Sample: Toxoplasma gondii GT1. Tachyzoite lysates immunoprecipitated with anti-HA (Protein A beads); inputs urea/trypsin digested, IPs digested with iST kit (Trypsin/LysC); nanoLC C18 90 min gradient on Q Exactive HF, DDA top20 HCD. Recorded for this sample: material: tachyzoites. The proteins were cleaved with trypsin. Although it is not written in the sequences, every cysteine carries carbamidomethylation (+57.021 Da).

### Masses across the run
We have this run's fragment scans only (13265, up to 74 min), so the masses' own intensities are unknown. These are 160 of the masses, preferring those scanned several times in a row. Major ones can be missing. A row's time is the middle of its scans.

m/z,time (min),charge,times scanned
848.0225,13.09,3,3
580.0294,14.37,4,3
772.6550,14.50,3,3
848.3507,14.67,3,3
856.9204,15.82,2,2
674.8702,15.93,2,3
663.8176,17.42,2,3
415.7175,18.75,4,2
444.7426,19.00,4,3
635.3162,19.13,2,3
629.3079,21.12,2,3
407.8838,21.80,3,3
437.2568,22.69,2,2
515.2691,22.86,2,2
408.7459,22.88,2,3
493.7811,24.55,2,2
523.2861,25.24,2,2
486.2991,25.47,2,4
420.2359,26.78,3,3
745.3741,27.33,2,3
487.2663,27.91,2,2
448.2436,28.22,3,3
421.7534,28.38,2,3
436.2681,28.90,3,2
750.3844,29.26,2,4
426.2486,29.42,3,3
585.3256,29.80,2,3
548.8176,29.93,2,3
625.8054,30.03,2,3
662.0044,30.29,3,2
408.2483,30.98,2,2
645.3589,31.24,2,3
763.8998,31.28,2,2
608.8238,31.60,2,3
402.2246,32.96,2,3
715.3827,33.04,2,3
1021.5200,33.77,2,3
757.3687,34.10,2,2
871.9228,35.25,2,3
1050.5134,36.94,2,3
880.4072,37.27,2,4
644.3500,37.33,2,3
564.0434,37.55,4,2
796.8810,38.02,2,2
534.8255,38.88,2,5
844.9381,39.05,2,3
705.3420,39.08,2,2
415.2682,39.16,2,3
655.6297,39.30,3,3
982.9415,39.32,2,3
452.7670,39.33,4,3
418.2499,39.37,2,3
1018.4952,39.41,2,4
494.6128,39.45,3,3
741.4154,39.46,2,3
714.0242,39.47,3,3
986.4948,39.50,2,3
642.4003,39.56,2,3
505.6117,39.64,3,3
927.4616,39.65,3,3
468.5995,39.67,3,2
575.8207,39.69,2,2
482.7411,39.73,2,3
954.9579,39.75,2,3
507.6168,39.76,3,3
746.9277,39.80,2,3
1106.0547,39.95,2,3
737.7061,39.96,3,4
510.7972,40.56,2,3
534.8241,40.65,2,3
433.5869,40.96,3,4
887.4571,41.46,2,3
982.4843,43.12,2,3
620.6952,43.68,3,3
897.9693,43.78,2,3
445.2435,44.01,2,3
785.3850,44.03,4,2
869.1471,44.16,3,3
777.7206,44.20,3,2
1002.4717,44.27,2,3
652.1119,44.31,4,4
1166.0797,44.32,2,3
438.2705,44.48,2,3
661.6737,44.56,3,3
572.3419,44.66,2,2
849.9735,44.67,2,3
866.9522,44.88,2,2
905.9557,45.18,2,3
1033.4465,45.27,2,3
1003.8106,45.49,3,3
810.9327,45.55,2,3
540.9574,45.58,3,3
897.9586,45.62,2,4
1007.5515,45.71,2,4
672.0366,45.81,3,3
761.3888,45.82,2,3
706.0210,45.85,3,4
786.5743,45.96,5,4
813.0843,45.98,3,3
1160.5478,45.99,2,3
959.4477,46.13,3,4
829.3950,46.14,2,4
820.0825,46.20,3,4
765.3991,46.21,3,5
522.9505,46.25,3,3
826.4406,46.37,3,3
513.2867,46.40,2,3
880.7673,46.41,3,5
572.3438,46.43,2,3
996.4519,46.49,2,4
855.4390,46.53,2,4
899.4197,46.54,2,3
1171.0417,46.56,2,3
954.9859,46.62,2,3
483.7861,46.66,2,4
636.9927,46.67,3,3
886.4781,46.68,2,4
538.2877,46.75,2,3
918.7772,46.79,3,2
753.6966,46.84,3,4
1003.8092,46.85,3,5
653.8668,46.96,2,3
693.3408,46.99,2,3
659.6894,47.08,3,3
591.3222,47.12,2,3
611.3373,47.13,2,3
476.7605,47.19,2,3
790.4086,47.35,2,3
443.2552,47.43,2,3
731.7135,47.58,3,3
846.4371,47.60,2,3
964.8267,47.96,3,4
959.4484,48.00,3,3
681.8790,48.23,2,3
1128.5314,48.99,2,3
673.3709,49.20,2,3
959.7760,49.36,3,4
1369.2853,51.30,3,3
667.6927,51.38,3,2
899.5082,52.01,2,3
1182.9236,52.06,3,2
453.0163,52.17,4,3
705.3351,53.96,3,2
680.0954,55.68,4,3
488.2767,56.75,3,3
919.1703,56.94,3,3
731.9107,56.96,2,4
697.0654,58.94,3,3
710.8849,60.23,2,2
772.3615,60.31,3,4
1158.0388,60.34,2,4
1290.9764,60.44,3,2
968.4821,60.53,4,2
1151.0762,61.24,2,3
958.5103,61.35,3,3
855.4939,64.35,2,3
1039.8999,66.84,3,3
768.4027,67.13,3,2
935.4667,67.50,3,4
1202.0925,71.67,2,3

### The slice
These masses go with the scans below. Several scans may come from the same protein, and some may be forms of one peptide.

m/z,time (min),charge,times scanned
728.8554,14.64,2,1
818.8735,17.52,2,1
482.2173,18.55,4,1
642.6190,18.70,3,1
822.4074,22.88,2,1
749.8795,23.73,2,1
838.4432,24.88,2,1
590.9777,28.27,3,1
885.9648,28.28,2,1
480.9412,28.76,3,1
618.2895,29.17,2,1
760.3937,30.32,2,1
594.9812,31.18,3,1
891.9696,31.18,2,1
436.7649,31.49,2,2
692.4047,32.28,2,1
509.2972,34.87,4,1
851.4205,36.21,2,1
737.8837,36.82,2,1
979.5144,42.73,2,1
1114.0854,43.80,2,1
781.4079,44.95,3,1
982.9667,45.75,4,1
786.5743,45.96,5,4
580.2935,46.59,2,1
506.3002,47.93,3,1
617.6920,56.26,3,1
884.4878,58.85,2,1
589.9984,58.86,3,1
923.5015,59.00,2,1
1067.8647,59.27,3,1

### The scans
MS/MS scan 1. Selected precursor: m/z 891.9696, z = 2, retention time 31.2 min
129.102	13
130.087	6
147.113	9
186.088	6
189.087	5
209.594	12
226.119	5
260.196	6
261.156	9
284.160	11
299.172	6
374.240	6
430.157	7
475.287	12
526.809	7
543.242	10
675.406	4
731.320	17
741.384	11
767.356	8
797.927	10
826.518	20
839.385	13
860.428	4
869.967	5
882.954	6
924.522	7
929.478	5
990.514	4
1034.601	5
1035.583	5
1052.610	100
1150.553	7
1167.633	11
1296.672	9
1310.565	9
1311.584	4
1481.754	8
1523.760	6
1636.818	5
Top hit: STLGQEDPEPIREALK
Estimated probability: 99%
From: Heat shock protein (TGGT1_251780, S7V012)
What each peak is:
y1-H2O+ 129.102
y1-NH3+ 130.087
y1+ 147.113
internal GQ 186.088
b2+ 189.087
y2+ 260.196
b3-H2O+ 284.160
internal LGQ 299.172
internal GQED 430.157
y9++ 526.809
b7+ 731.320
y13++ 741.384
y14++ 797.927
y7+ 826.518
parent-H2O++ 882.954
y9-H2O+ 1034.601
y9-NH3+ 1035.583
y9+ 1052.610
y10+ 1167.633
y11+ 1296.672
y13+ 1481.754
b15+ 1636.818

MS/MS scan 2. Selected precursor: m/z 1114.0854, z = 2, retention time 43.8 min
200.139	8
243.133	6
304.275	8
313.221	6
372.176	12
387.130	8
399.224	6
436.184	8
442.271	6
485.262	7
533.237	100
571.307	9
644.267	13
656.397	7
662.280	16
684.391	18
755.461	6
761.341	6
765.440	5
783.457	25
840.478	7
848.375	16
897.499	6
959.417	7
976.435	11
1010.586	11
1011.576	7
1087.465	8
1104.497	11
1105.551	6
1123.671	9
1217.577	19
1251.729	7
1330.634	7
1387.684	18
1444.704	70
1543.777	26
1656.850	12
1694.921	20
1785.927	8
Top hit: AKLEELVGGLLQQSVEPCEK
Estimated probability: 99%
From: Heat shock protein (TGGT1_251780, S7V012)
What each peak is:
b2+ 200.139
internal LE 243.133
b3+ 313.221
internal LEE 372.176
internal EPC 387.130
internal ELVG 399.224
y3+ 436.184
internal LEEL 485.262
y4+ 533.237
b5+ 571.307
y5-H2O+ 644.267
a6+ 656.397
y5+ 662.280
b6+ 684.391
a7+ 755.461
y6+ 761.341
b7-H2O+ 765.440
b7+ 783.457
b8+ 840.478
y7+ 848.375
b9+ 897.499
y8-NH3+ 959.417
y8+ 976.435
b10+ 1010.586
y9-NH3+ 1087.465
y9+ 1104.497
b11+ 1123.671
y10+ 1217.577
b12+ 1251.729
y12+ 1387.684
y13+ 1444.704
y14+ 1543.777
y15+ 1656.850
b16+ 1694.921

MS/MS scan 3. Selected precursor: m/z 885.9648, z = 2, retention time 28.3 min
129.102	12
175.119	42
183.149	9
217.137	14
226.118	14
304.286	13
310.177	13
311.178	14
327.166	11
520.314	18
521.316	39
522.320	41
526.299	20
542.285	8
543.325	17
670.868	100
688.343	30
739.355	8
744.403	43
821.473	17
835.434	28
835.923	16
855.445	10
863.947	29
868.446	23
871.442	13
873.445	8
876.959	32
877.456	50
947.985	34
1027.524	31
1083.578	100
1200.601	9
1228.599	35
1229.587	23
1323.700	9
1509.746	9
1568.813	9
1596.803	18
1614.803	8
Top hit: MLGETRPLESNPGTLR
Estimated probability: 90%
From: Nucleoside diphosphate kinase (TGGT1_295350, A0A125YXT7)
What each peak is:
y1+ 175.119
a2+ 217.137
y5-NH3+ 526.299
y5+ 543.325
y12++ 670.868
b6+ 688.343
y7+ 744.403
y8+ 873.445
parent-H2O++ 876.959
parent-NH3++ 877.456
b9+ 1027.524
y10+ 1083.578
a11+ 1200.601
b11+ 1228.599
y12-NH3+ 1323.700
a15+ 1568.813
b15+ 1596.803

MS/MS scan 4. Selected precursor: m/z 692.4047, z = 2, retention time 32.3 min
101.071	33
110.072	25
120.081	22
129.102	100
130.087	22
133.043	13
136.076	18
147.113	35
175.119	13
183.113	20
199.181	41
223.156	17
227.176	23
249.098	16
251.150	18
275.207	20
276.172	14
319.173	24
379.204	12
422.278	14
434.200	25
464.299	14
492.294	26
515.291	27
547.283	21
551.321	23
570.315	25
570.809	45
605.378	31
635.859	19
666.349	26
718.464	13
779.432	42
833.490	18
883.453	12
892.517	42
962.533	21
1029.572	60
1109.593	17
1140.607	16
Top hit: ILQHLIDEFKK
Estimated probability: 99%
From: Heat shock protein (TGGT1_251780, S7V012)
What each peak is:
immonium Q 101.071
immonium H 110.072
immonium F 120.081
y1-H2O+ 129.102
y1-NH3+ 130.087
y1+ 147.113
a2+ 199.181
internal HL-CO 223.156
b2+ 227.176
internal HL 251.150
y2+ 275.207
internal FK 276.172
y3+ 422.278
a4+ 464.299
b4+ 492.294
y8++ 515.291
y4+ 551.321
y9-H2O++ 570.315
y9-NH3++ 570.809
b5+ 605.378
y10++ 635.859
y5+ 666.349
b6+ 718.464
y6+ 779.432
b7+ 833.490
y7+ 892.517
b8+ 962.533
y8+ 1029.572
b9+ 1109.593
y9-NH3+ 1140.607

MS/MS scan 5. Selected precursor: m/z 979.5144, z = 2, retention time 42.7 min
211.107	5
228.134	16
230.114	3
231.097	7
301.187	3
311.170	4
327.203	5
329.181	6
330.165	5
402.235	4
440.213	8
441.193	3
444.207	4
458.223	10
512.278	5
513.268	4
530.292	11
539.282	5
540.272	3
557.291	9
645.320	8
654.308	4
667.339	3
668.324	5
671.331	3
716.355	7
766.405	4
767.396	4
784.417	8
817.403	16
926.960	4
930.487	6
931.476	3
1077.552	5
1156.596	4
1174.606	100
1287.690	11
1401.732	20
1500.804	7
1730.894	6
Top hit: VQTEVNLPFITADQTGPK
Estimated probability: 99%
From: Heat shock protein (TGGT1_251780, S7V012)
What each peak is:
b2-NH3+ 211.107
b2+ 228.134
internal QT 230.114
internal TE 231.097
y3+ 301.187
b3-H2O+ 311.170
internal VNL 327.203
b3+ 329.181
internal TEV 330.165
y4+ 402.235
b4-H2O+ 440.213
b4-NH3+ 441.193
internal TEVN 444.207
b4+ 458.223
y5-H2O+ 512.278
y5-NH3+ 513.268
y5+ 530.292
y10++ 539.282
b5+ 557.291
y6+ 645.320
b6-NH3+ 654.308
b6+ 671.331
y7+ 716.355
b7-H2O+ 766.405
b7-NH3+ 767.396
b7+ 784.417
y8+ 817.403
y9+ 930.487
y10+ 1077.552
y11-H2O+ 1156.596
y11+ 1174.606
y12+ 1287.690
y13+ 1401.732
y14+ 1500.804
y16+ 1730.894

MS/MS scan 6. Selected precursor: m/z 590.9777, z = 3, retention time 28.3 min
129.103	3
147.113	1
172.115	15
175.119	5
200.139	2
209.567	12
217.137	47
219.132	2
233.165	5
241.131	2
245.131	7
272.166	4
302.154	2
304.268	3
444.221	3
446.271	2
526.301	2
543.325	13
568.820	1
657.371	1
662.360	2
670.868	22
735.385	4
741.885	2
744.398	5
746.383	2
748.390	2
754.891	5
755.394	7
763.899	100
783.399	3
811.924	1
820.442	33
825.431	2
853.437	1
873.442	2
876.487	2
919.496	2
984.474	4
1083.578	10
Same neutral mass as scan 3, at another charge and at about the same time. Shared peaks include scan 3's y1+, y5+, y7+, y8+, y10+ and y12++.
Top hit: MLGETRPLESNPGTLR
Estimated probability: 99%
From: Nucleoside diphosphate kinase (TGGT1_295350, A0A125YXT7)
What each peak is:
y1+ 175.119
a2+ 217.137
b2+ 245.131
y5++ 272.166
b3+ 302.154
internal GETR 444.221
y4+ 446.271
y5-NH3+ 526.301
y5+ 543.325
y6+ 657.371
y12-NH3++ 662.360
y12++ 670.868
y13++ 735.385
y7+ 744.398
y14-H2O++ 754.891
y14-H2O++ isotope 755.394
y14++ 763.899
y15-NH3++ 811.924
y15++ 820.442
y8+ 873.442
y10+ 1083.578

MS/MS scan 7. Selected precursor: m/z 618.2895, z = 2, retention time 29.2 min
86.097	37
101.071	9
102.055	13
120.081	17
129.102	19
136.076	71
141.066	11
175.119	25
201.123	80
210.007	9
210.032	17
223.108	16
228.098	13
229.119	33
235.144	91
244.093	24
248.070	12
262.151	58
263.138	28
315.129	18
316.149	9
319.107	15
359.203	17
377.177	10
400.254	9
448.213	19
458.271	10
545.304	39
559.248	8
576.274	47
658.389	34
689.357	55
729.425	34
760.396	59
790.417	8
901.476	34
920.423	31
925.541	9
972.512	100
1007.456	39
Top hit: DLSCAIQADSR
Estimated probability: 99%
From: Chitinase-like protein CLP1 (TGGT1_293770, A0A125YKR7)
What each peak is:
immonium L/I 86.097
immonium Q 101.071
y1+ 175.119
a2+ 201.123
b2+ 229.119
internal SC 248.070
y2+ 262.151
internal QAD 315.129
b3+ 316.149
internal SCA 319.107
y3+ 377.177
y4+ 448.213
y5-NH3+ 559.248
y5+ 576.274
y6+ 689.357
y7+ 760.396
y8+ 920.423
y9+ 1007.456

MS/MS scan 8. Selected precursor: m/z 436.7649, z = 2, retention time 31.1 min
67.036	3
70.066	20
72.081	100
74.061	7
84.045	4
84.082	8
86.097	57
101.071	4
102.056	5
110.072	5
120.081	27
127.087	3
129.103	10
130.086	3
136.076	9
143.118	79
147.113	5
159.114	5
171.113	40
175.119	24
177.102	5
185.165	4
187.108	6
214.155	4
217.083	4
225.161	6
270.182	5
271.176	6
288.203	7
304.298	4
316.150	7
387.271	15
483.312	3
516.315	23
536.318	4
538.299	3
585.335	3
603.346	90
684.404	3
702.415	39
Top hit: GLVSEVIR
Estimated probability: 99%
From: Nucleoside diphosphate kinase (TGGT1_295350, A0A125YXT7)
What each peak is:
immonium V 72.081
immonium E-H2O 84.045
immonium L/I 86.097
immonium E 102.056
a2+ 143.118
internal VS-CO 159.114
b2+ 171.113
y1+ 175.119
internal VS 187.108
internal SE 217.083
b3+ 270.182
y2-NH3+ 271.176
y2+ 288.203
internal VSE 316.150
y3+ 387.271
y4+ 516.315
y5+ 603.346
y6-H2O+ 684.404
y6+ 702.415

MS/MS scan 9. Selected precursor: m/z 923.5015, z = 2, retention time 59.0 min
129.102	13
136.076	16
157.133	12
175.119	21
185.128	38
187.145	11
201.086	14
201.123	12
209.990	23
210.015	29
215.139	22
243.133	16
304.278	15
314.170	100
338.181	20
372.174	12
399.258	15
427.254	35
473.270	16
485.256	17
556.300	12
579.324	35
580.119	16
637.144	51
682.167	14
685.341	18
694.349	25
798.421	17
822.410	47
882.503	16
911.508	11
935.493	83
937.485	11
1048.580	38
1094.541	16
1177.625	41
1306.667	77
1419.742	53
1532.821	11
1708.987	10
Top hit: IAEILEEILQDQIYR
Estimated probability: 99%
From: Phosphoinositide phospholipase C (TGGT1_248830, S7V0V3)
What each peak is:
immonium Y 136.076
a2+ 157.133
y1+ 175.119
b2+ 185.128
internal AE 201.086
internal EI-CO 215.139
internal EI 243.133
b3+ 314.170
y2+ 338.181
internal LEE 372.174
a4+ 399.258
b4+ 427.254
internal EILE 485.256
y4+ 579.324
y5+ 694.349
b7+ 798.421
y6+ 822.410
b8+ 911.508
y7+ 935.493
y8+ 1048.580
y9+ 1177.625
y10+ 1306.667
y11+ 1419.742
y12+ 1532.821

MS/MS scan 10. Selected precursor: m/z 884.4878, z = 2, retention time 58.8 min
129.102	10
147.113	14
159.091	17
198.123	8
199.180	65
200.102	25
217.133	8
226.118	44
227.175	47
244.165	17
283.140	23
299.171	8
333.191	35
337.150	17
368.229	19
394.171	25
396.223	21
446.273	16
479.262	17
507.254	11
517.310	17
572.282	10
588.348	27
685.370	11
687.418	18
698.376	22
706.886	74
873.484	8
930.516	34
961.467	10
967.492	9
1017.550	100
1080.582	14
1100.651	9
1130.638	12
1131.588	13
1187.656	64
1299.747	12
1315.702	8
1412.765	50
Top hit: LIEPQGISGWVAALWK
Estimated probability: 90%
From: Chitinase-like protein CLP1 (TGGT1_293770, A0A125YKR7)
What each peak is:
y1-H2O+ 129.102
y1+ 147.113
immonium W 159.091
internal PQ-CO 198.123
a2+ 199.180
internal PQ 226.118
b2+ 227.175
internal PQG 283.140
internal QGI 299.171
y2+ 333.191
internal PQGI 396.223
y3+ 446.273
y4+ 517.310
y5+ 588.348
y6+ 687.418
y13-NH3++ 698.376
y13++ 706.886
y8+ 930.516
y9+ 1017.550
y10+ 1130.638
y11+ 1187.656
y12+ 1315.702
y13+ 1412.765

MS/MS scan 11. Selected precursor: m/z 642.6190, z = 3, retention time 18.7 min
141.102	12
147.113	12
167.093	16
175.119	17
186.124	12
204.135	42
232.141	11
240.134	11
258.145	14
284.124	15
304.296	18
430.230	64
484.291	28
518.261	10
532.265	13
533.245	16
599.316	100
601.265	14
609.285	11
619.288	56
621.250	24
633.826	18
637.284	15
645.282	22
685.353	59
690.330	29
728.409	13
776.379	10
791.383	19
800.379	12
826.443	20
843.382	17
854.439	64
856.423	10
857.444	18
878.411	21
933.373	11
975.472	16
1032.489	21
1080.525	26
Top hit: ESEKYPCGPSTASYHGR
Estimated probability: 99%
From: Chitinase-like protein CLP1 (TGGT1_293770, A0A125YKR7)
What each peak is:
y1+ 175.119
y2+ 232.141
internal EKYP 518.261
y4+ 532.265
a5+ 609.285
y5+ 619.288
b5+ 637.284
y12++ 645.282
y6+ 690.330
y7+ 791.383
y8+ 878.411
b8-H2O+ 933.373
y9+ 975.472
y10+ 1032.489
Likely co-fragmented peptide: RLVDDPSAPEGK/2 at m/z 642.33, with y1+ 147.113, y2+ 204.135, y4+ 430.230, b4+ 484.291, b5+ 599.316, y7+ 685.353, y8+ 800.379, b8+ 854.439

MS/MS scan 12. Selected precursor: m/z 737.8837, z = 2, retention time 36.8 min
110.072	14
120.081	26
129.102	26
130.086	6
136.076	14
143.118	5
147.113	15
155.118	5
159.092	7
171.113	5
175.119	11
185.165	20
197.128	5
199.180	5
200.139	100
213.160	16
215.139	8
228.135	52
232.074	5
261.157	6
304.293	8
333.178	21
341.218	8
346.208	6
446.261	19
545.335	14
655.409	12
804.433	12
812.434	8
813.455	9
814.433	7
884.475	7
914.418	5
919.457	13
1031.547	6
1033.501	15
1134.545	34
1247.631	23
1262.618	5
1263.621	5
Top hit: VIACFNDPVLAQK
Estimated probability: 90%
From: mannose-6-phosphate isomerase (TGGT1_260140, S7UYK9)
What each peak is:
immonium F 120.081
y1-H2O+ 129.102
y1-NH3+ 130.086
y1+ 147.113
a2+ 185.165
b2+ 213.160
y3+ 346.208
y6+ 655.409
y8+ 884.475
y9+ 1031.547
y11+ 1262.618
y11+ isotope 1263.621

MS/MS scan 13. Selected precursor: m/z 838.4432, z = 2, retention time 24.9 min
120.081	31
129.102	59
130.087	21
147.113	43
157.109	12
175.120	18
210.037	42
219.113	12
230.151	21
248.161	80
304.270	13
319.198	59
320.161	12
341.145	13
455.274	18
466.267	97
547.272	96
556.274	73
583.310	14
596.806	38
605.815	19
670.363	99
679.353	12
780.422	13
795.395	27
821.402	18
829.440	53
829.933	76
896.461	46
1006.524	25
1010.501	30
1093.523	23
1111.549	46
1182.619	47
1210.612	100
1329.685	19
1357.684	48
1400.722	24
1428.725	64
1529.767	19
Top hit: RQAVTNPENTVFATK
Estimated probability: 99%
From: Heat shock protein (TGGT1_251780, S7V012)
What each peak is:
immonium F 120.081
y1-H2O+ 129.102
y1-NH3+ 130.087
y1+ 147.113
internal FA 219.113
y2-H2O+ 230.151
y2+ 248.161
y3+ 319.198
internal FAT 320.161
internal NPE 341.145
b4+ 455.274
y4+ 466.267
b10-H2O++ 547.272
b10++ 556.274
b11-H2O++ 596.806
b11++ 605.815
b6+ 670.363
b12++ 679.353
y7+ 780.422
parent-H2O++ 829.440
parent-NH3++ 829.933
b8+ 896.461
y9+ 1006.524
b9+ 1010.501
b10+ 1111.549
a11+ 1182.619
b11+ 1210.612
a12+ 1329.685
b12+ 1357.684
a13+ 1400.722
b13+ 1428.725
b14+ 1529.767

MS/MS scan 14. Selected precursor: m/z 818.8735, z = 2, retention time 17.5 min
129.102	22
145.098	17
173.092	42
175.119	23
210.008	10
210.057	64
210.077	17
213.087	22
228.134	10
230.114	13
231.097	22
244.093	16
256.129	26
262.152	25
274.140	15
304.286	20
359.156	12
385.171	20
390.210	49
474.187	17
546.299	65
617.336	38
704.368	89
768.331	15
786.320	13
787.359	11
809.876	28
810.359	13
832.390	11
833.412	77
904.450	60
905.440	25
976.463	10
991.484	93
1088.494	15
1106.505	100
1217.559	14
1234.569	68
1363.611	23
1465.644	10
Top hit: TATEQDSAESAGVQSR
Estimated probability: 99%
From: Uncharacterized protein (TGGT1_226670, S7WCV9)
What each peak is:
a2+ 145.098
b2+ 173.092
y1+ 175.119
internal TE-H2O 213.087
internal VQ 228.134
internal TE 231.097
internal QD 244.093
b3-H2O+ 256.129
y2+ 262.152
b3+ 274.140
internal TEQ 359.156
b4-H2O+ 385.171
y3+ 390.210
internal TEQD 474.187
y5+ 546.299
y6+ 617.336
y7+ 704.368
b8-H2O+ 786.320
parent-H2O++ 809.876
parent-NH3++ 810.359
y8+ 833.412
y9+ 904.450
y10+ 991.484
y11-H2O+ 1088.494
y11+ 1106.505
y12+ 1234.569
y13+ 1363.611

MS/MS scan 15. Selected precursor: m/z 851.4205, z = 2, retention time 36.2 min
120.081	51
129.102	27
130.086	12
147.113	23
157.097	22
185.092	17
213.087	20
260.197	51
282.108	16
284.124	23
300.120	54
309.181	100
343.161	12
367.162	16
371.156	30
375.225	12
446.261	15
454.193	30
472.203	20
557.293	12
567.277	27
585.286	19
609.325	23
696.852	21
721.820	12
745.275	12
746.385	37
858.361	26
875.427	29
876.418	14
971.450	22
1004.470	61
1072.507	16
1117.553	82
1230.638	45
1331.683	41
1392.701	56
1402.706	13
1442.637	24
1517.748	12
Top hit: SPDATLLEEHYADLK
Estimated probability: 99%
From: Nucleoside diphosphate kinase (TGGT1_295350, A0A125YXT7)
What each peak is:
y1-H2O+ 129.102
y1-NH3+ 130.086
y1+ 147.113
a2+ 157.097
b2+ 185.092
internal PD 213.087
y2+ 260.197
b3-H2O+ 282.108
internal PDA 284.124
b3+ 300.120
a4+ 343.161
b4+ 371.156
y3+ 375.225
y4+ 446.261
b5-H2O+ 454.193
b5+ 472.203
a6+ 557.293
b6-H2O+ 567.277
b6+ 585.286
y5+ 609.325
b13++ 721.820
y6+ 746.385
y7+ 875.427
y8+ 1004.470
y9+ 1117.553
y10+ 1230.638
y11+ 1331.683
b13+ 1442.637
y13+ 1517.748

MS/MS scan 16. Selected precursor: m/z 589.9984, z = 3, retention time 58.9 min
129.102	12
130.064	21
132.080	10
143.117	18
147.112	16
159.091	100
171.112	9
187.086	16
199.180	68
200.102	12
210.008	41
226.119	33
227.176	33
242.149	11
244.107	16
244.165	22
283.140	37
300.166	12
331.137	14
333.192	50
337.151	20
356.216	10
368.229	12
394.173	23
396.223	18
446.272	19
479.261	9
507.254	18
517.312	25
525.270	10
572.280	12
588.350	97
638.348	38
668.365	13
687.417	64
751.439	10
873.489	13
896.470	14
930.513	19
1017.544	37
The same neutral mass as scan 10, in a different charge state and at about the same time. Recurring here: scan 10's y1+, y2+, y3+, y4+, y5+, y6+, y8+ and y9+.
Top hit: LIEPQGISGWVAALWK
Estimated probability: 99%
From: Chitinase-like protein CLP1 (TGGT1_293770, A0A125YKR7)
What each peak is:
y1-H2O+ 129.102
internal GI-CO 143.117
y1+ 147.112
immonium W 159.091
internal GI 171.112
a2+ 199.180
internal PQ 226.119
b2+ 227.176
internal VAA 242.149
internal GW 244.107
internal PQG 283.140
internal SGW 331.137
y2+ 333.192
b3+ 356.216
internal PQGI 396.223
y3+ 446.272
y4+ 517.312
y5+ 588.350
b6+ 638.348
y6+ 687.417
b7+ 751.439
y7+ 873.489
y8+ 930.513
y9+ 1017.544

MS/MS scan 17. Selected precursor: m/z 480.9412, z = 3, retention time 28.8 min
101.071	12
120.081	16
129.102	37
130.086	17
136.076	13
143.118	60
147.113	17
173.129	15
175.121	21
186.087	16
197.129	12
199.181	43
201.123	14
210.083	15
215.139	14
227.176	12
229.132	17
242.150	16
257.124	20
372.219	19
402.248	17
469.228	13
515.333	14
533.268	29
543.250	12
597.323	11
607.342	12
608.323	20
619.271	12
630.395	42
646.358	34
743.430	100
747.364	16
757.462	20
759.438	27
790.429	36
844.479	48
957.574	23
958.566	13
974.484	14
Top hit: GGLGAGALTPEELKK
Estimated probability: 90%
From: Chitinase-like protein CLP1 (TGGT1_293770, A0A125YKR7)
What each peak is:
y1-H2O+ 129.102
y1-NH3+ 130.086
y1+ 147.113
internal GAG 186.087
internal LGA 242.150
internal GAGA 257.124
y6++ 372.219
internal PEEL 469.228
internal PEELK 597.323
y12++ 607.342
y6+ 743.430
y7+ 844.479

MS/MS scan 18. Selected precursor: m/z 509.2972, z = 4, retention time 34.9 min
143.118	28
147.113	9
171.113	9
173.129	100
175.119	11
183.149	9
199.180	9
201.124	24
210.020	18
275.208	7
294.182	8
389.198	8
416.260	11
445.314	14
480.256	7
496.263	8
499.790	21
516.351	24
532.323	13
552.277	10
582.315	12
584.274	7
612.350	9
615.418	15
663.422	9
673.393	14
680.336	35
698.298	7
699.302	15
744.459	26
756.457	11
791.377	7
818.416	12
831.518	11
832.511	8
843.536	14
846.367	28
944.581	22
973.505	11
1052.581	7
Top hit: SLAETHLQPLTVEVAGLKK
Estimated probability: 99%
From: Pre-mRNA-splicing regulator WTAP (TGGT1_212960B, S7UP41)
What each peak is:
internal VA-CO 143.118
y1+ 147.113
internal VA 171.113
a2+ 173.129
b2+ 201.124
y2+ 275.208
y4+ 445.314
b9-H2O++ 480.256
y5+ 516.351
y6+ 615.418
y7+ 744.459
y8+ 843.536
y9+ 944.581

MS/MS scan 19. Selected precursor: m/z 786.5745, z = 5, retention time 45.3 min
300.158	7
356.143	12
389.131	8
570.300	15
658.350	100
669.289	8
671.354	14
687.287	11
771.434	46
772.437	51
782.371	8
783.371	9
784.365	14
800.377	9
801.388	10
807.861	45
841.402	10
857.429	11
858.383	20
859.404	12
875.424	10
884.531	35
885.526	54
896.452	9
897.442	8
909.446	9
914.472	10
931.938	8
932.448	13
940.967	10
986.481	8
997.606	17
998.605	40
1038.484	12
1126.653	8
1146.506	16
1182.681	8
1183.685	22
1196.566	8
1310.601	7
Top hit: NIVHGSDSVESANKEISLWFTPEEICEWTSAQHK
Estimated probability: 90%
From: Nucleoside diphosphate kinase (TGGT1_295350, A0A125YXT7)
What each peak is:
internal PEE 356.143
y5+ 570.300
y6+ 671.354
b15++ 784.365
y13++ 807.861
y7+ 857.429
y14++ 858.383
b17-H2O++ 875.424
b9+ 909.446
y15++ 931.938
b18-NH3++ 932.448
b18++ 940.967
y8+ 986.481
b10+ 1038.484
y9+ 1146.506
b12+ 1196.566
b13+ 1310.601

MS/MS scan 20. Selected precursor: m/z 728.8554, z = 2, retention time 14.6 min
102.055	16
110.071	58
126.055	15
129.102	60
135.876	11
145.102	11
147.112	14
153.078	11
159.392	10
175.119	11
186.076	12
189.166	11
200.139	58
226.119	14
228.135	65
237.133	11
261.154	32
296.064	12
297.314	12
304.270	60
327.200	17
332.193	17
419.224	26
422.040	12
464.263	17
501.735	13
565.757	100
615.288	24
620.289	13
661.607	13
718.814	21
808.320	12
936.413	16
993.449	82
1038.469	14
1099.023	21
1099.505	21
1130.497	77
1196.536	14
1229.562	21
Top hit: NIVHGSDSVESANK
Estimated probability: 99%
From: Nucleoside diphosphate kinase (TGGT1_295350, A0A125YXT7)
What each peak is:
immonium E 102.055
immonium H 110.071
y1-H2O+ 129.102
y1+ 147.112
a2+ 200.139
b2+ 228.135
internal VH 237.133
y2+ 261.154
b3+ 327.200
y3+ 332.193
y4+ 419.224
b4+ 464.263
y11++ 565.757
y12++ 615.288
y9+ 936.413
y10+ 993.449
b10+ 1038.469
y11+ 1130.497
b12+ 1196.536
y12+ 1229.562

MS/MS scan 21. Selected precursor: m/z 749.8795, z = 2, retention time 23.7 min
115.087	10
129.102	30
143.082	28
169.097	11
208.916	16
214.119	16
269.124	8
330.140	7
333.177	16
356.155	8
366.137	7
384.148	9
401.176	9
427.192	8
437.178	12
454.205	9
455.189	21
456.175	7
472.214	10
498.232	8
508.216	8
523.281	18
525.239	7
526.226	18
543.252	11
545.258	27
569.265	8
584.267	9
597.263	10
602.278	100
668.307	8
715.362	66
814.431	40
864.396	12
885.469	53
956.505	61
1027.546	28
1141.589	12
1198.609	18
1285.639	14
Top hit: AAASGNAAAVIGPDGEK
Estimated probability: 99%
From: Chitinase-like protein CLP1 (TGGT1_293770, A0A125YKR7)
What each peak is:
a2+ 115.087
y1-H2O+ 129.102
b2+ 143.082
b3+ 214.119
internal ASGN 330.140
y3+ 333.177
b6-H2O+ 454.205
b6-NH3+ 455.189
b6+ 472.214
b7-H2O+ 525.239
b7-NH3+ 526.226
b7+ 543.252
y5+ 545.258
y6-H2O+ 584.267
b8-NH3+ 597.263
y6+ 602.278
b9-NH3+ 668.307
y7+ 715.362
y8+ 814.431
y9+ 885.469
y10+ 956.505
y11+ 1027.546
y12+ 1141.589
y13+ 1198.609
y14+ 1285.639

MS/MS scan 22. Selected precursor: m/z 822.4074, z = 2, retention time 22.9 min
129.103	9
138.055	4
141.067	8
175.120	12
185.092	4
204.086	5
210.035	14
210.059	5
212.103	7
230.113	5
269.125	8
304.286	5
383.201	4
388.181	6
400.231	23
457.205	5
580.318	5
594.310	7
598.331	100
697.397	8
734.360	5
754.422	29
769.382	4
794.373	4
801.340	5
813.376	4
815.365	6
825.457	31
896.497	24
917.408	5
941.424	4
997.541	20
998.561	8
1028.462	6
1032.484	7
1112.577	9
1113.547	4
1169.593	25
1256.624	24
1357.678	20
Top hit: GTQTSGDTAAGVPTPGAR
Estimated probability: 99%
From: mannose-6-phosphate isomerase (TGGT1_260140, S7UYK9)
What each peak is:
b2-H2O+ 141.067
y1+ 175.120
internal TQ-H2O 212.103
internal TQ 230.113
b3-H2O+ 269.125
y4-NH3+ 383.201
b4+ 388.181
y4+ 400.231
b5-H2O+ 457.205
y6-H2O+ 580.318
y6+ 598.331
y7+ 697.397
y16-H2O++ 734.360
y8+ 754.422
b9-H2O+ 801.340
y9+ 825.457
y10+ 896.497
y11+ 997.541
b12-H2O+ 1028.462
y12+ 1112.577
y13+ 1169.593
y14+ 1256.624
y15+ 1357.678

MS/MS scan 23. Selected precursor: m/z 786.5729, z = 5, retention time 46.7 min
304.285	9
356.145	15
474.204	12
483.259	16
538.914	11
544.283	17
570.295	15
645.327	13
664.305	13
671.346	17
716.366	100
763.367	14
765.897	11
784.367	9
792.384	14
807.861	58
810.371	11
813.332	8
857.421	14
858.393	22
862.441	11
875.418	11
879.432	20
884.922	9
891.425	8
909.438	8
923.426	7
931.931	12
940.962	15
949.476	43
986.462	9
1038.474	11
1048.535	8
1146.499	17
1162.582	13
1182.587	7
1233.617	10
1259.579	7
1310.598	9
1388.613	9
Same precursor as scan 19. Shared peaks include that scan's y5+, y6+, y7+, y8+, y9+, y13++, y14++ and y15++.
Top hit: NIVHGSDSVESANKEISLWFTPEEICEWTSAQHK
Estimated probability: 99%
From: Nucleoside diphosphate kinase (TGGT1_295350, A0A125YXT7)
What each peak is:
internal PEE 356.145
y4+ 483.259
y13+++ 538.914
y5+ 570.295
y6+ 671.346
b15++ 784.367
y13++ 807.861
b8+ 810.371
y7+ 857.421
y14++ 858.393
b17-H2O++ 875.418
b9-H2O+ 891.425
b9+ 909.438
y15-NH3++ 923.426
y15++ 931.931
b18++ 940.962
y8+ 986.462
b10+ 1038.474
y9+ 1146.499
y10+ 1259.579
b13+ 1310.598
y11+ 1388.613

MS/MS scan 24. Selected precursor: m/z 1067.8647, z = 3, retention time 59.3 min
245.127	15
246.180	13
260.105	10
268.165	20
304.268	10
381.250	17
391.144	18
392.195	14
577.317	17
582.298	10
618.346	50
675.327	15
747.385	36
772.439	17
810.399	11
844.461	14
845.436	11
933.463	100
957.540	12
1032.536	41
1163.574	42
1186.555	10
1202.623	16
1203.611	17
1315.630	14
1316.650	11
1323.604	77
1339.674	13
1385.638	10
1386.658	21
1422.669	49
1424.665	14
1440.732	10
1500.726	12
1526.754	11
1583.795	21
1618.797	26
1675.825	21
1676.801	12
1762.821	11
Top hit: GKPFFPGLISYMTSGPVVCMVWEGTDVVK
Estimated probability: 99%
From: Nucleoside diphosphate kinase (TGGT1_295350, A0A125YXT7)
What each peak is:
internal PF 245.127
y2+ 246.180
internal VC 260.105
internal PGL 268.165
internal PGLI 381.250
internal VCM 391.144
internal PFF 392.195
b5+ 577.317
y10++ 582.298
y6+ 618.346
y7+ 747.385
b8+ 844.461
y8+ 933.463
b9+ 957.540
y9+ 1032.536
y10+ 1163.574
y11+ 1323.604
y25++ 1386.658
y12+ 1422.669
b14+ 1526.754
b15+ 1583.795
y14+ 1618.797
y15+ 1675.825
y16+ 1762.821

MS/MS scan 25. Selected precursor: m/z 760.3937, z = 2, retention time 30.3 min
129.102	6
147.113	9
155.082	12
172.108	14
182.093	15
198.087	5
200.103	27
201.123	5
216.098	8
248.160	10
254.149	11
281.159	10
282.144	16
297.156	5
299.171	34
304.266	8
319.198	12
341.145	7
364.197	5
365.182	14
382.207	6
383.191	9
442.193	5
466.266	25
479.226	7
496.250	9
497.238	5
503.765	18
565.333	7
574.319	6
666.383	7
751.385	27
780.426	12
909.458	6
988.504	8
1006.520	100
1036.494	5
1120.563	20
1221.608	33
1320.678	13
Relative to scan 13, the neutral mass is about 156.10 Da lighter. The peaks in common include scan 13's y1+, y2+, y3+, y4+, y7+ and y9+. Moved by the same mass: that scan's b4+ to 299.171 (b3+ here).
Top hit: QAVTNPENTVFATK
Estimated probability: 99%
From: Heat shock protein (TGGT1_251780, S7V012)
What each peak is:
y1-H2O+ 129.102
y1+ 147.113
a2+ 172.108
b2-H2O+ 182.093
internal TN-H2O 198.087
b2+ 200.103
internal VT 201.123
internal TN 216.098
y2+ 248.160
b3-H2O+ 281.159
b3-NH3+ 282.144
b3+ 299.171
y3+ 319.198
internal NPE 341.145
b4-H2O+ 382.207
b4-NH3+ 383.191
internal TNPE 442.193
y4+ 466.266
b5-H2O+ 496.250
b5-NH3+ 497.238
y9++ 503.765
y5+ 565.333
y6+ 666.383
parent-H2O++ 751.385
y7+ 780.426
y9-H2O+ 988.504
y9+ 1006.520
y10+ 1120.563
y11+ 1221.608
y12+ 1320.678

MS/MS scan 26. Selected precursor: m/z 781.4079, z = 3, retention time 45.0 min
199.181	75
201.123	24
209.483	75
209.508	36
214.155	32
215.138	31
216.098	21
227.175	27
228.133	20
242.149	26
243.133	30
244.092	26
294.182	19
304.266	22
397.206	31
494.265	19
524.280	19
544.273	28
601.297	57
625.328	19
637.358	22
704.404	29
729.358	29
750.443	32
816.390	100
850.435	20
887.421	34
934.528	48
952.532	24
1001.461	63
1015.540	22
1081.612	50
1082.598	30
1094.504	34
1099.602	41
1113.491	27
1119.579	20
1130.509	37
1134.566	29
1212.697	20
Top hit: IITTAHLTTFLENASQGFSYK
Estimated probability: 99%
From: Chitinase-like protein CLP1 (TGGT1_293770, A0A125YKR7)
What each peak is:
a2+ 199.181
internal IT 215.138
internal SQ 216.098
b2+ 227.175
internal LE 243.133
internal EN 244.092
y3+ 397.206
y4+ 544.273
y5+ 601.297
b6+ 637.358
y6+ 729.358
b7+ 750.443
y7+ 816.390
y8+ 887.421
b9-H2O+ 934.528
b9+ 952.532
y9+ 1001.461
b10-H2O+ 1081.612
b10+ 1099.602
y10-NH3+ 1113.491
y10+ 1130.509
b11+ 1212.697

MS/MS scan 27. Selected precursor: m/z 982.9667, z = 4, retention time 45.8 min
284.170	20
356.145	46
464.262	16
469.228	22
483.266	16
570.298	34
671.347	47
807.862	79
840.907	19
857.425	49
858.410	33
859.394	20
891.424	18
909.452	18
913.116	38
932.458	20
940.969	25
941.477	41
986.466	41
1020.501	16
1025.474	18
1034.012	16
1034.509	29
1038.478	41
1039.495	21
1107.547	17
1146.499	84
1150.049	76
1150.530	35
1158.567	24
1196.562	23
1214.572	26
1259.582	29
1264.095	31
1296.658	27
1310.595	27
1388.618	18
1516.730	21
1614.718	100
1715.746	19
The same neutral mass as scan 19, in a different charge state and at about the same time. Shared peaks include that scan's b13+, b18++, y5+, y6+, y7+, y8+, y9+ and y13++.
Top hit: NIVHGSDSVESANKEISLWFTPEEICEWTSAQHK
Estimated probability: 99%
From: Nucleoside diphosphate kinase (TGGT1_295350, A0A125YXT7)
What each peak is:
y2+ 284.170
internal PEE 356.145
b4+ 464.262
internal PEEI 469.228
y4+ 483.266
y5+ 570.298
y6+ 671.347
y13++ 807.862
b16++ 840.907
y7+ 857.425
b9-H2O+ 891.424
b18-NH3++ 932.458
b18++ 940.969
b18++ isotope 941.477
y8+ 986.466
b19++ 1034.012
b19++ isotope 1034.509
b10+ 1038.478
b20++ 1107.547
y9+ 1146.499
b12+ 1196.562
y10+ 1259.582
b13+ 1310.595
y11+ 1388.618
y13+ 1614.718

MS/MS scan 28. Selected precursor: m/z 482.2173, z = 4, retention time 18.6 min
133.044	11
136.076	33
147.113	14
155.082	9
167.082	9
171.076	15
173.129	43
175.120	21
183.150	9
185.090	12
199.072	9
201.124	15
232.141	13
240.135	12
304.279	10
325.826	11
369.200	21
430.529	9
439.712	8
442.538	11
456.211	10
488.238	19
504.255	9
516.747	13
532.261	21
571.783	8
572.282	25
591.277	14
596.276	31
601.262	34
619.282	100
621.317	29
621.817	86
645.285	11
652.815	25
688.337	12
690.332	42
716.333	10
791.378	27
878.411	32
The same neutral mass as scan 11, at another charge and at about the same time. Recurring here: scan 11's y1+, y2+, y4+, y6+, y7+, y8+ and y12++.
Top hit: ESEKYPCGPSTASYHGR
Estimated probability: 99%
From: Chitinase-like protein CLP1 (TGGT1_293770, A0A125YKR7)
What each peak is:
immonium C(cam) 133.044
immonium Y 136.076
internal GP 155.082
y1+ 175.120
b2-H2O+ 199.072
y2+ 232.141
y9+++ 325.826
y3+ 369.200
y12+++ 430.529
y8++ 439.712
b4-H2O+ 456.211
y9++ 488.238
y10++ 516.747
y4+ 532.261
b5-H2O+ 619.282
y12++ 645.285
y6+ 690.332
b6-H2O+ 716.333
y7+ 791.378
y8+ 878.411

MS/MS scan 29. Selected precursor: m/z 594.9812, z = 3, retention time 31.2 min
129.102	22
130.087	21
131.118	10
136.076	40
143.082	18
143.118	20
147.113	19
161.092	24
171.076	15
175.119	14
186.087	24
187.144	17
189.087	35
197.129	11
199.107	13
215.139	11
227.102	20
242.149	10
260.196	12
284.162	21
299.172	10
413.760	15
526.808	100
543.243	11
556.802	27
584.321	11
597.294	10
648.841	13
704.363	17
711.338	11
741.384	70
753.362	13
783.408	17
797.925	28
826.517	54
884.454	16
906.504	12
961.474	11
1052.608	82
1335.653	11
Same neutral mass as scan 1, at another charge and at about the same time. The peaks in common include scan 1's b2+, y1+, y2+, y7+, y9+, y9++, y13++ and y14++.
Top hit: STLGQEDPEPIREALK
Estimated probability: 99%
From: Heat shock protein (TGGT1_251780, S7V012)
What each peak is:
y1-H2O+ 129.102
y1-NH3+ 130.087
y1+ 147.113
a2+ 161.092
b2-H2O+ 171.076
internal GQ 186.087
internal TL-CO 187.144
b2+ 189.087
internal TL-H2O 197.129
internal PE-CO 199.107
internal TL 215.139
internal PE 227.102
y2+ 260.196
b3-H2O+ 284.162
internal LGQ 299.172
y7++ 413.760
y9++ 526.808
y10++ 584.321
y11++ 648.841
y12-NH3++ 704.363
y13++ 741.384
b14-H2O++ 753.362
y14++ 797.925
y7+ 826.517
y9+ 1052.608

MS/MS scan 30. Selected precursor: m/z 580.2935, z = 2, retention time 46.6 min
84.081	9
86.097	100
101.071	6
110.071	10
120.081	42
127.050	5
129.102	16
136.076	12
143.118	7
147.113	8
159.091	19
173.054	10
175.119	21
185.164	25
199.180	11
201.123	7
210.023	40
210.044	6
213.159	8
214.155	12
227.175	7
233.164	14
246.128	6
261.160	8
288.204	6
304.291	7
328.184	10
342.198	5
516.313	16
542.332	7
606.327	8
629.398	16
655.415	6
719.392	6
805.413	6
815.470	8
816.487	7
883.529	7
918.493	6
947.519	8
Top hit: GDGDWLEVLR
Estimated probability: 99%
From: Tyrosine kinase-like (TKL) protein (TGGT1_301270, S7VPW4)
What each peak is:
immonium L/I 86.097
immonium W 159.091
b2+ 173.054
y1+ 175.119
y2+ 288.204
y4+ 516.313
y5+ 629.398
y6+ 815.470

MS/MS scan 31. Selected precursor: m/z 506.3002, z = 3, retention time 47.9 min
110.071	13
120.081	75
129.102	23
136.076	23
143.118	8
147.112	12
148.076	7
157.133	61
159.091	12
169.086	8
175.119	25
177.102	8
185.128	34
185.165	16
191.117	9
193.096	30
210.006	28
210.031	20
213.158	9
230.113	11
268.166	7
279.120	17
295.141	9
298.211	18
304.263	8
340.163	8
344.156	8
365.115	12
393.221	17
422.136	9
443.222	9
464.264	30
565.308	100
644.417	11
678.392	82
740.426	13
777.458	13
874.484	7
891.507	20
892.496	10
Top hit: AILVTQNVLTAFAR
Estimated probability: 99%
From: DNA-directed RNA polymerase II RPB5 (TGGT1_240590, A0A125YNC0)
What each peak is:
immonium F 120.081
a2+ 157.133
y1+ 175.119
b2+ 185.128
internal LV-CO 185.165
internal LV 213.158
internal TQ 230.113
b3+ 298.211
internal TQN 344.156
y3+ 393.221
internal VTQN 443.222
y4+ 464.264
y5+ 565.308
y6+ 678.392
b7+ 740.426
y7+ 777.458
y8-NH3+ 874.484
y8+ 891.507

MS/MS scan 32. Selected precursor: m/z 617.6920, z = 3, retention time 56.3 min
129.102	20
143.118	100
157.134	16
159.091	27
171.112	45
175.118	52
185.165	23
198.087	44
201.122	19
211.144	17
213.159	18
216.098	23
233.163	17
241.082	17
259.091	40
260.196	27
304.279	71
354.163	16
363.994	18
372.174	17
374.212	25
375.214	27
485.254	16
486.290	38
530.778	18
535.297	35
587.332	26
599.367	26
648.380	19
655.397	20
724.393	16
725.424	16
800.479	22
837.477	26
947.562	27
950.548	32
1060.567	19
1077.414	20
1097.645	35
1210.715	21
Top hit: AVEEIVLFILHTPELK
Estimated probability: 99%
From: mannose-6-phosphate isomerase (TGGT1_260140, S7UYK9)
What each peak is:
y1-H2O+ 129.102
a2+ 143.118
b2+ 171.112
y2+ 260.196
internal EEI-H2O 354.163
internal EEI 372.174
y4+ 486.290
y5+ 587.332
y11++ 655.397
y6+ 724.393
y7+ 837.477
y8+ 950.548
y9+ 1097.645
y10+ 1210.715

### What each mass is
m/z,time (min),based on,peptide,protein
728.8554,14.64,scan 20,NIVHGSDSVESANK,Nucleoside diphosphate kinase (A0A125YXT7)
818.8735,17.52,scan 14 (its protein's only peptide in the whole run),TATEQDSAESAGVQSR,Uncharacterized protein (S7WCV9) (rests on one peptide)
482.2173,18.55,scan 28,ESEKYPCGPSTASYHGR,Chitinase-like protein CLP1 (A0A125YKR7)
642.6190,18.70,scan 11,ESEKYPCGPSTASYHGR,Chitinase-like protein CLP1 (A0A125YKR7)
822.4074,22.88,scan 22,GTQTSGDTAAGVPTPGAR,mannose-6-phosphate isomerase (S7UYK9)
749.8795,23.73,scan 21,AAASGNAAAVIGPDGEK,Chitinase-like protein CLP1 (A0A125YKR7)
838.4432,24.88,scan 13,RQAVTNPENTVFATK,Heat shock protein (S7V012)
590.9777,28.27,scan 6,MLGETRPLESNPGTLR,Nucleoside diphosphate kinase (A0A125YXT7)
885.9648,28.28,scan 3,MLGETRPLESNPGTLR,Nucleoside diphosphate kinase (A0A125YXT7)
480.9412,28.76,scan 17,GGLGAGALTPEELKK,Chitinase-like protein CLP1 (A0A125YKR7)
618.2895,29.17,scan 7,DLSCAIQADSR,Chitinase-like protein CLP1 (A0A125YKR7)
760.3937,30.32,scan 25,QAVTNPENTVFATK,Heat shock protein (S7V012)
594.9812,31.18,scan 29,STLGQEDPEPIREALK,Heat shock protein (S7V012)
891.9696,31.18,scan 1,STLGQEDPEPIREALK,Heat shock protein (S7V012)
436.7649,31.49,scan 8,GLVSEVIR,Nucleoside diphosphate kinase (A0A125YXT7)
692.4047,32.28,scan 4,ILQHLIDEFKK,Heat shock protein (S7V012)
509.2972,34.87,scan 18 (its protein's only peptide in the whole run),SLAETHLQPLTVEVAGLKK,Pre-mRNA-splicing regulator WTAP (S7UP41) (rests on one peptide)
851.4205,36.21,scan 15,SPDATLLEEHYADLK,Nucleoside diphosphate kinase (A0A125YXT7)
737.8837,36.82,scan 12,VIACFNDPVLAQK,mannose-6-phosphate isomerase (S7UYK9)
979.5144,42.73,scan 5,VQTEVNLPFITADQTGPK,Heat shock protein (S7V012)
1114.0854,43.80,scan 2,AKLEELVGGLLQQSVEPCEK,Heat shock protein (S7V012)
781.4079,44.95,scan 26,IITTAHLTTFLENASQGFSYK,Chitinase-like protein CLP1 (A0A125YKR7)
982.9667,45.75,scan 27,NIVHGSDSVESANKEISLWFTPEEICEWTSAQHK,Nucleoside diphosphate kinase (A0A125YXT7)
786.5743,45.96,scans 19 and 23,NIVHGSDSVESANKEISLWFTPEEICEWTSAQHK,Nucleoside diphosphate kinase (A0A125YXT7)
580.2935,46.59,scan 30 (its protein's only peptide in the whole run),GDGDWLEVLR,Tyrosine kinase-like (TKL) protein (S7VPW4) (rests on one peptide)
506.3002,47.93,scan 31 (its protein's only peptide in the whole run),AILVTQNVLTAFAR,DNA-directed RNA polymerase II RPB5 (A0A125YNC0) (rests on one peptide)
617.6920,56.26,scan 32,AVEEIVLFILHTPELK,mannose-6-phosphate isomerase (S7UYK9)
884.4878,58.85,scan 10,LIEPQGISGWVAALWK,Chitinase-like protein CLP1 (A0A125YKR7)
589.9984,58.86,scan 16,LIEPQGISGWVAALWK,Chitinase-like protein CLP1 (A0A125YKR7)
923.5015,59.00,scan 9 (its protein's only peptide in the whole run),IAEILEEILQDQIYR,Phosphoinositide phospholipase C (S7V0V3) (rests on one peptide)
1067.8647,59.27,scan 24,GKPFFPGLISYMTSGPVVCMVWEGTDVVK,Nucleoside diphosphate kinase (A0A125YXT7)

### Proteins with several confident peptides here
- Scans 1, 2, 4, 5, 13, 25 and 29: 6 peptides of Heat shock protein (TGGT1_251780, S7V012). These scans cover residues 161-175, 336-346, 377-394, 403-422 and 674-689 of its 728 residues.
- Scans 3, 6, 8, 15, 19, 20, 23, 24 and 27: 6 peptides of Nucleoside diphosphate kinase (TGGT1_295350, A0A125YXT7). These scans cover residues 21-28, 44-87, 92-107 and 117-150 of its 155 residues.
- Scans 7, 10, 11, 16, 17, 21, 26 and 28: 6 peptides of Chitinase-like protein CLP1 (TGGT1_293770, A0A125YKR7). These scans cover residues 90-110, 125-135, 187-203, 234-249, 369-383 and 613-629 of its 714 residues.
- Scans 12, 22 and 32: 3 peptides of mannose-6-phosphate isomerase (TGGT1_260140, S7UYK9). These scans cover residues 181-193, 359-374 and 424-441 of its 756 residues.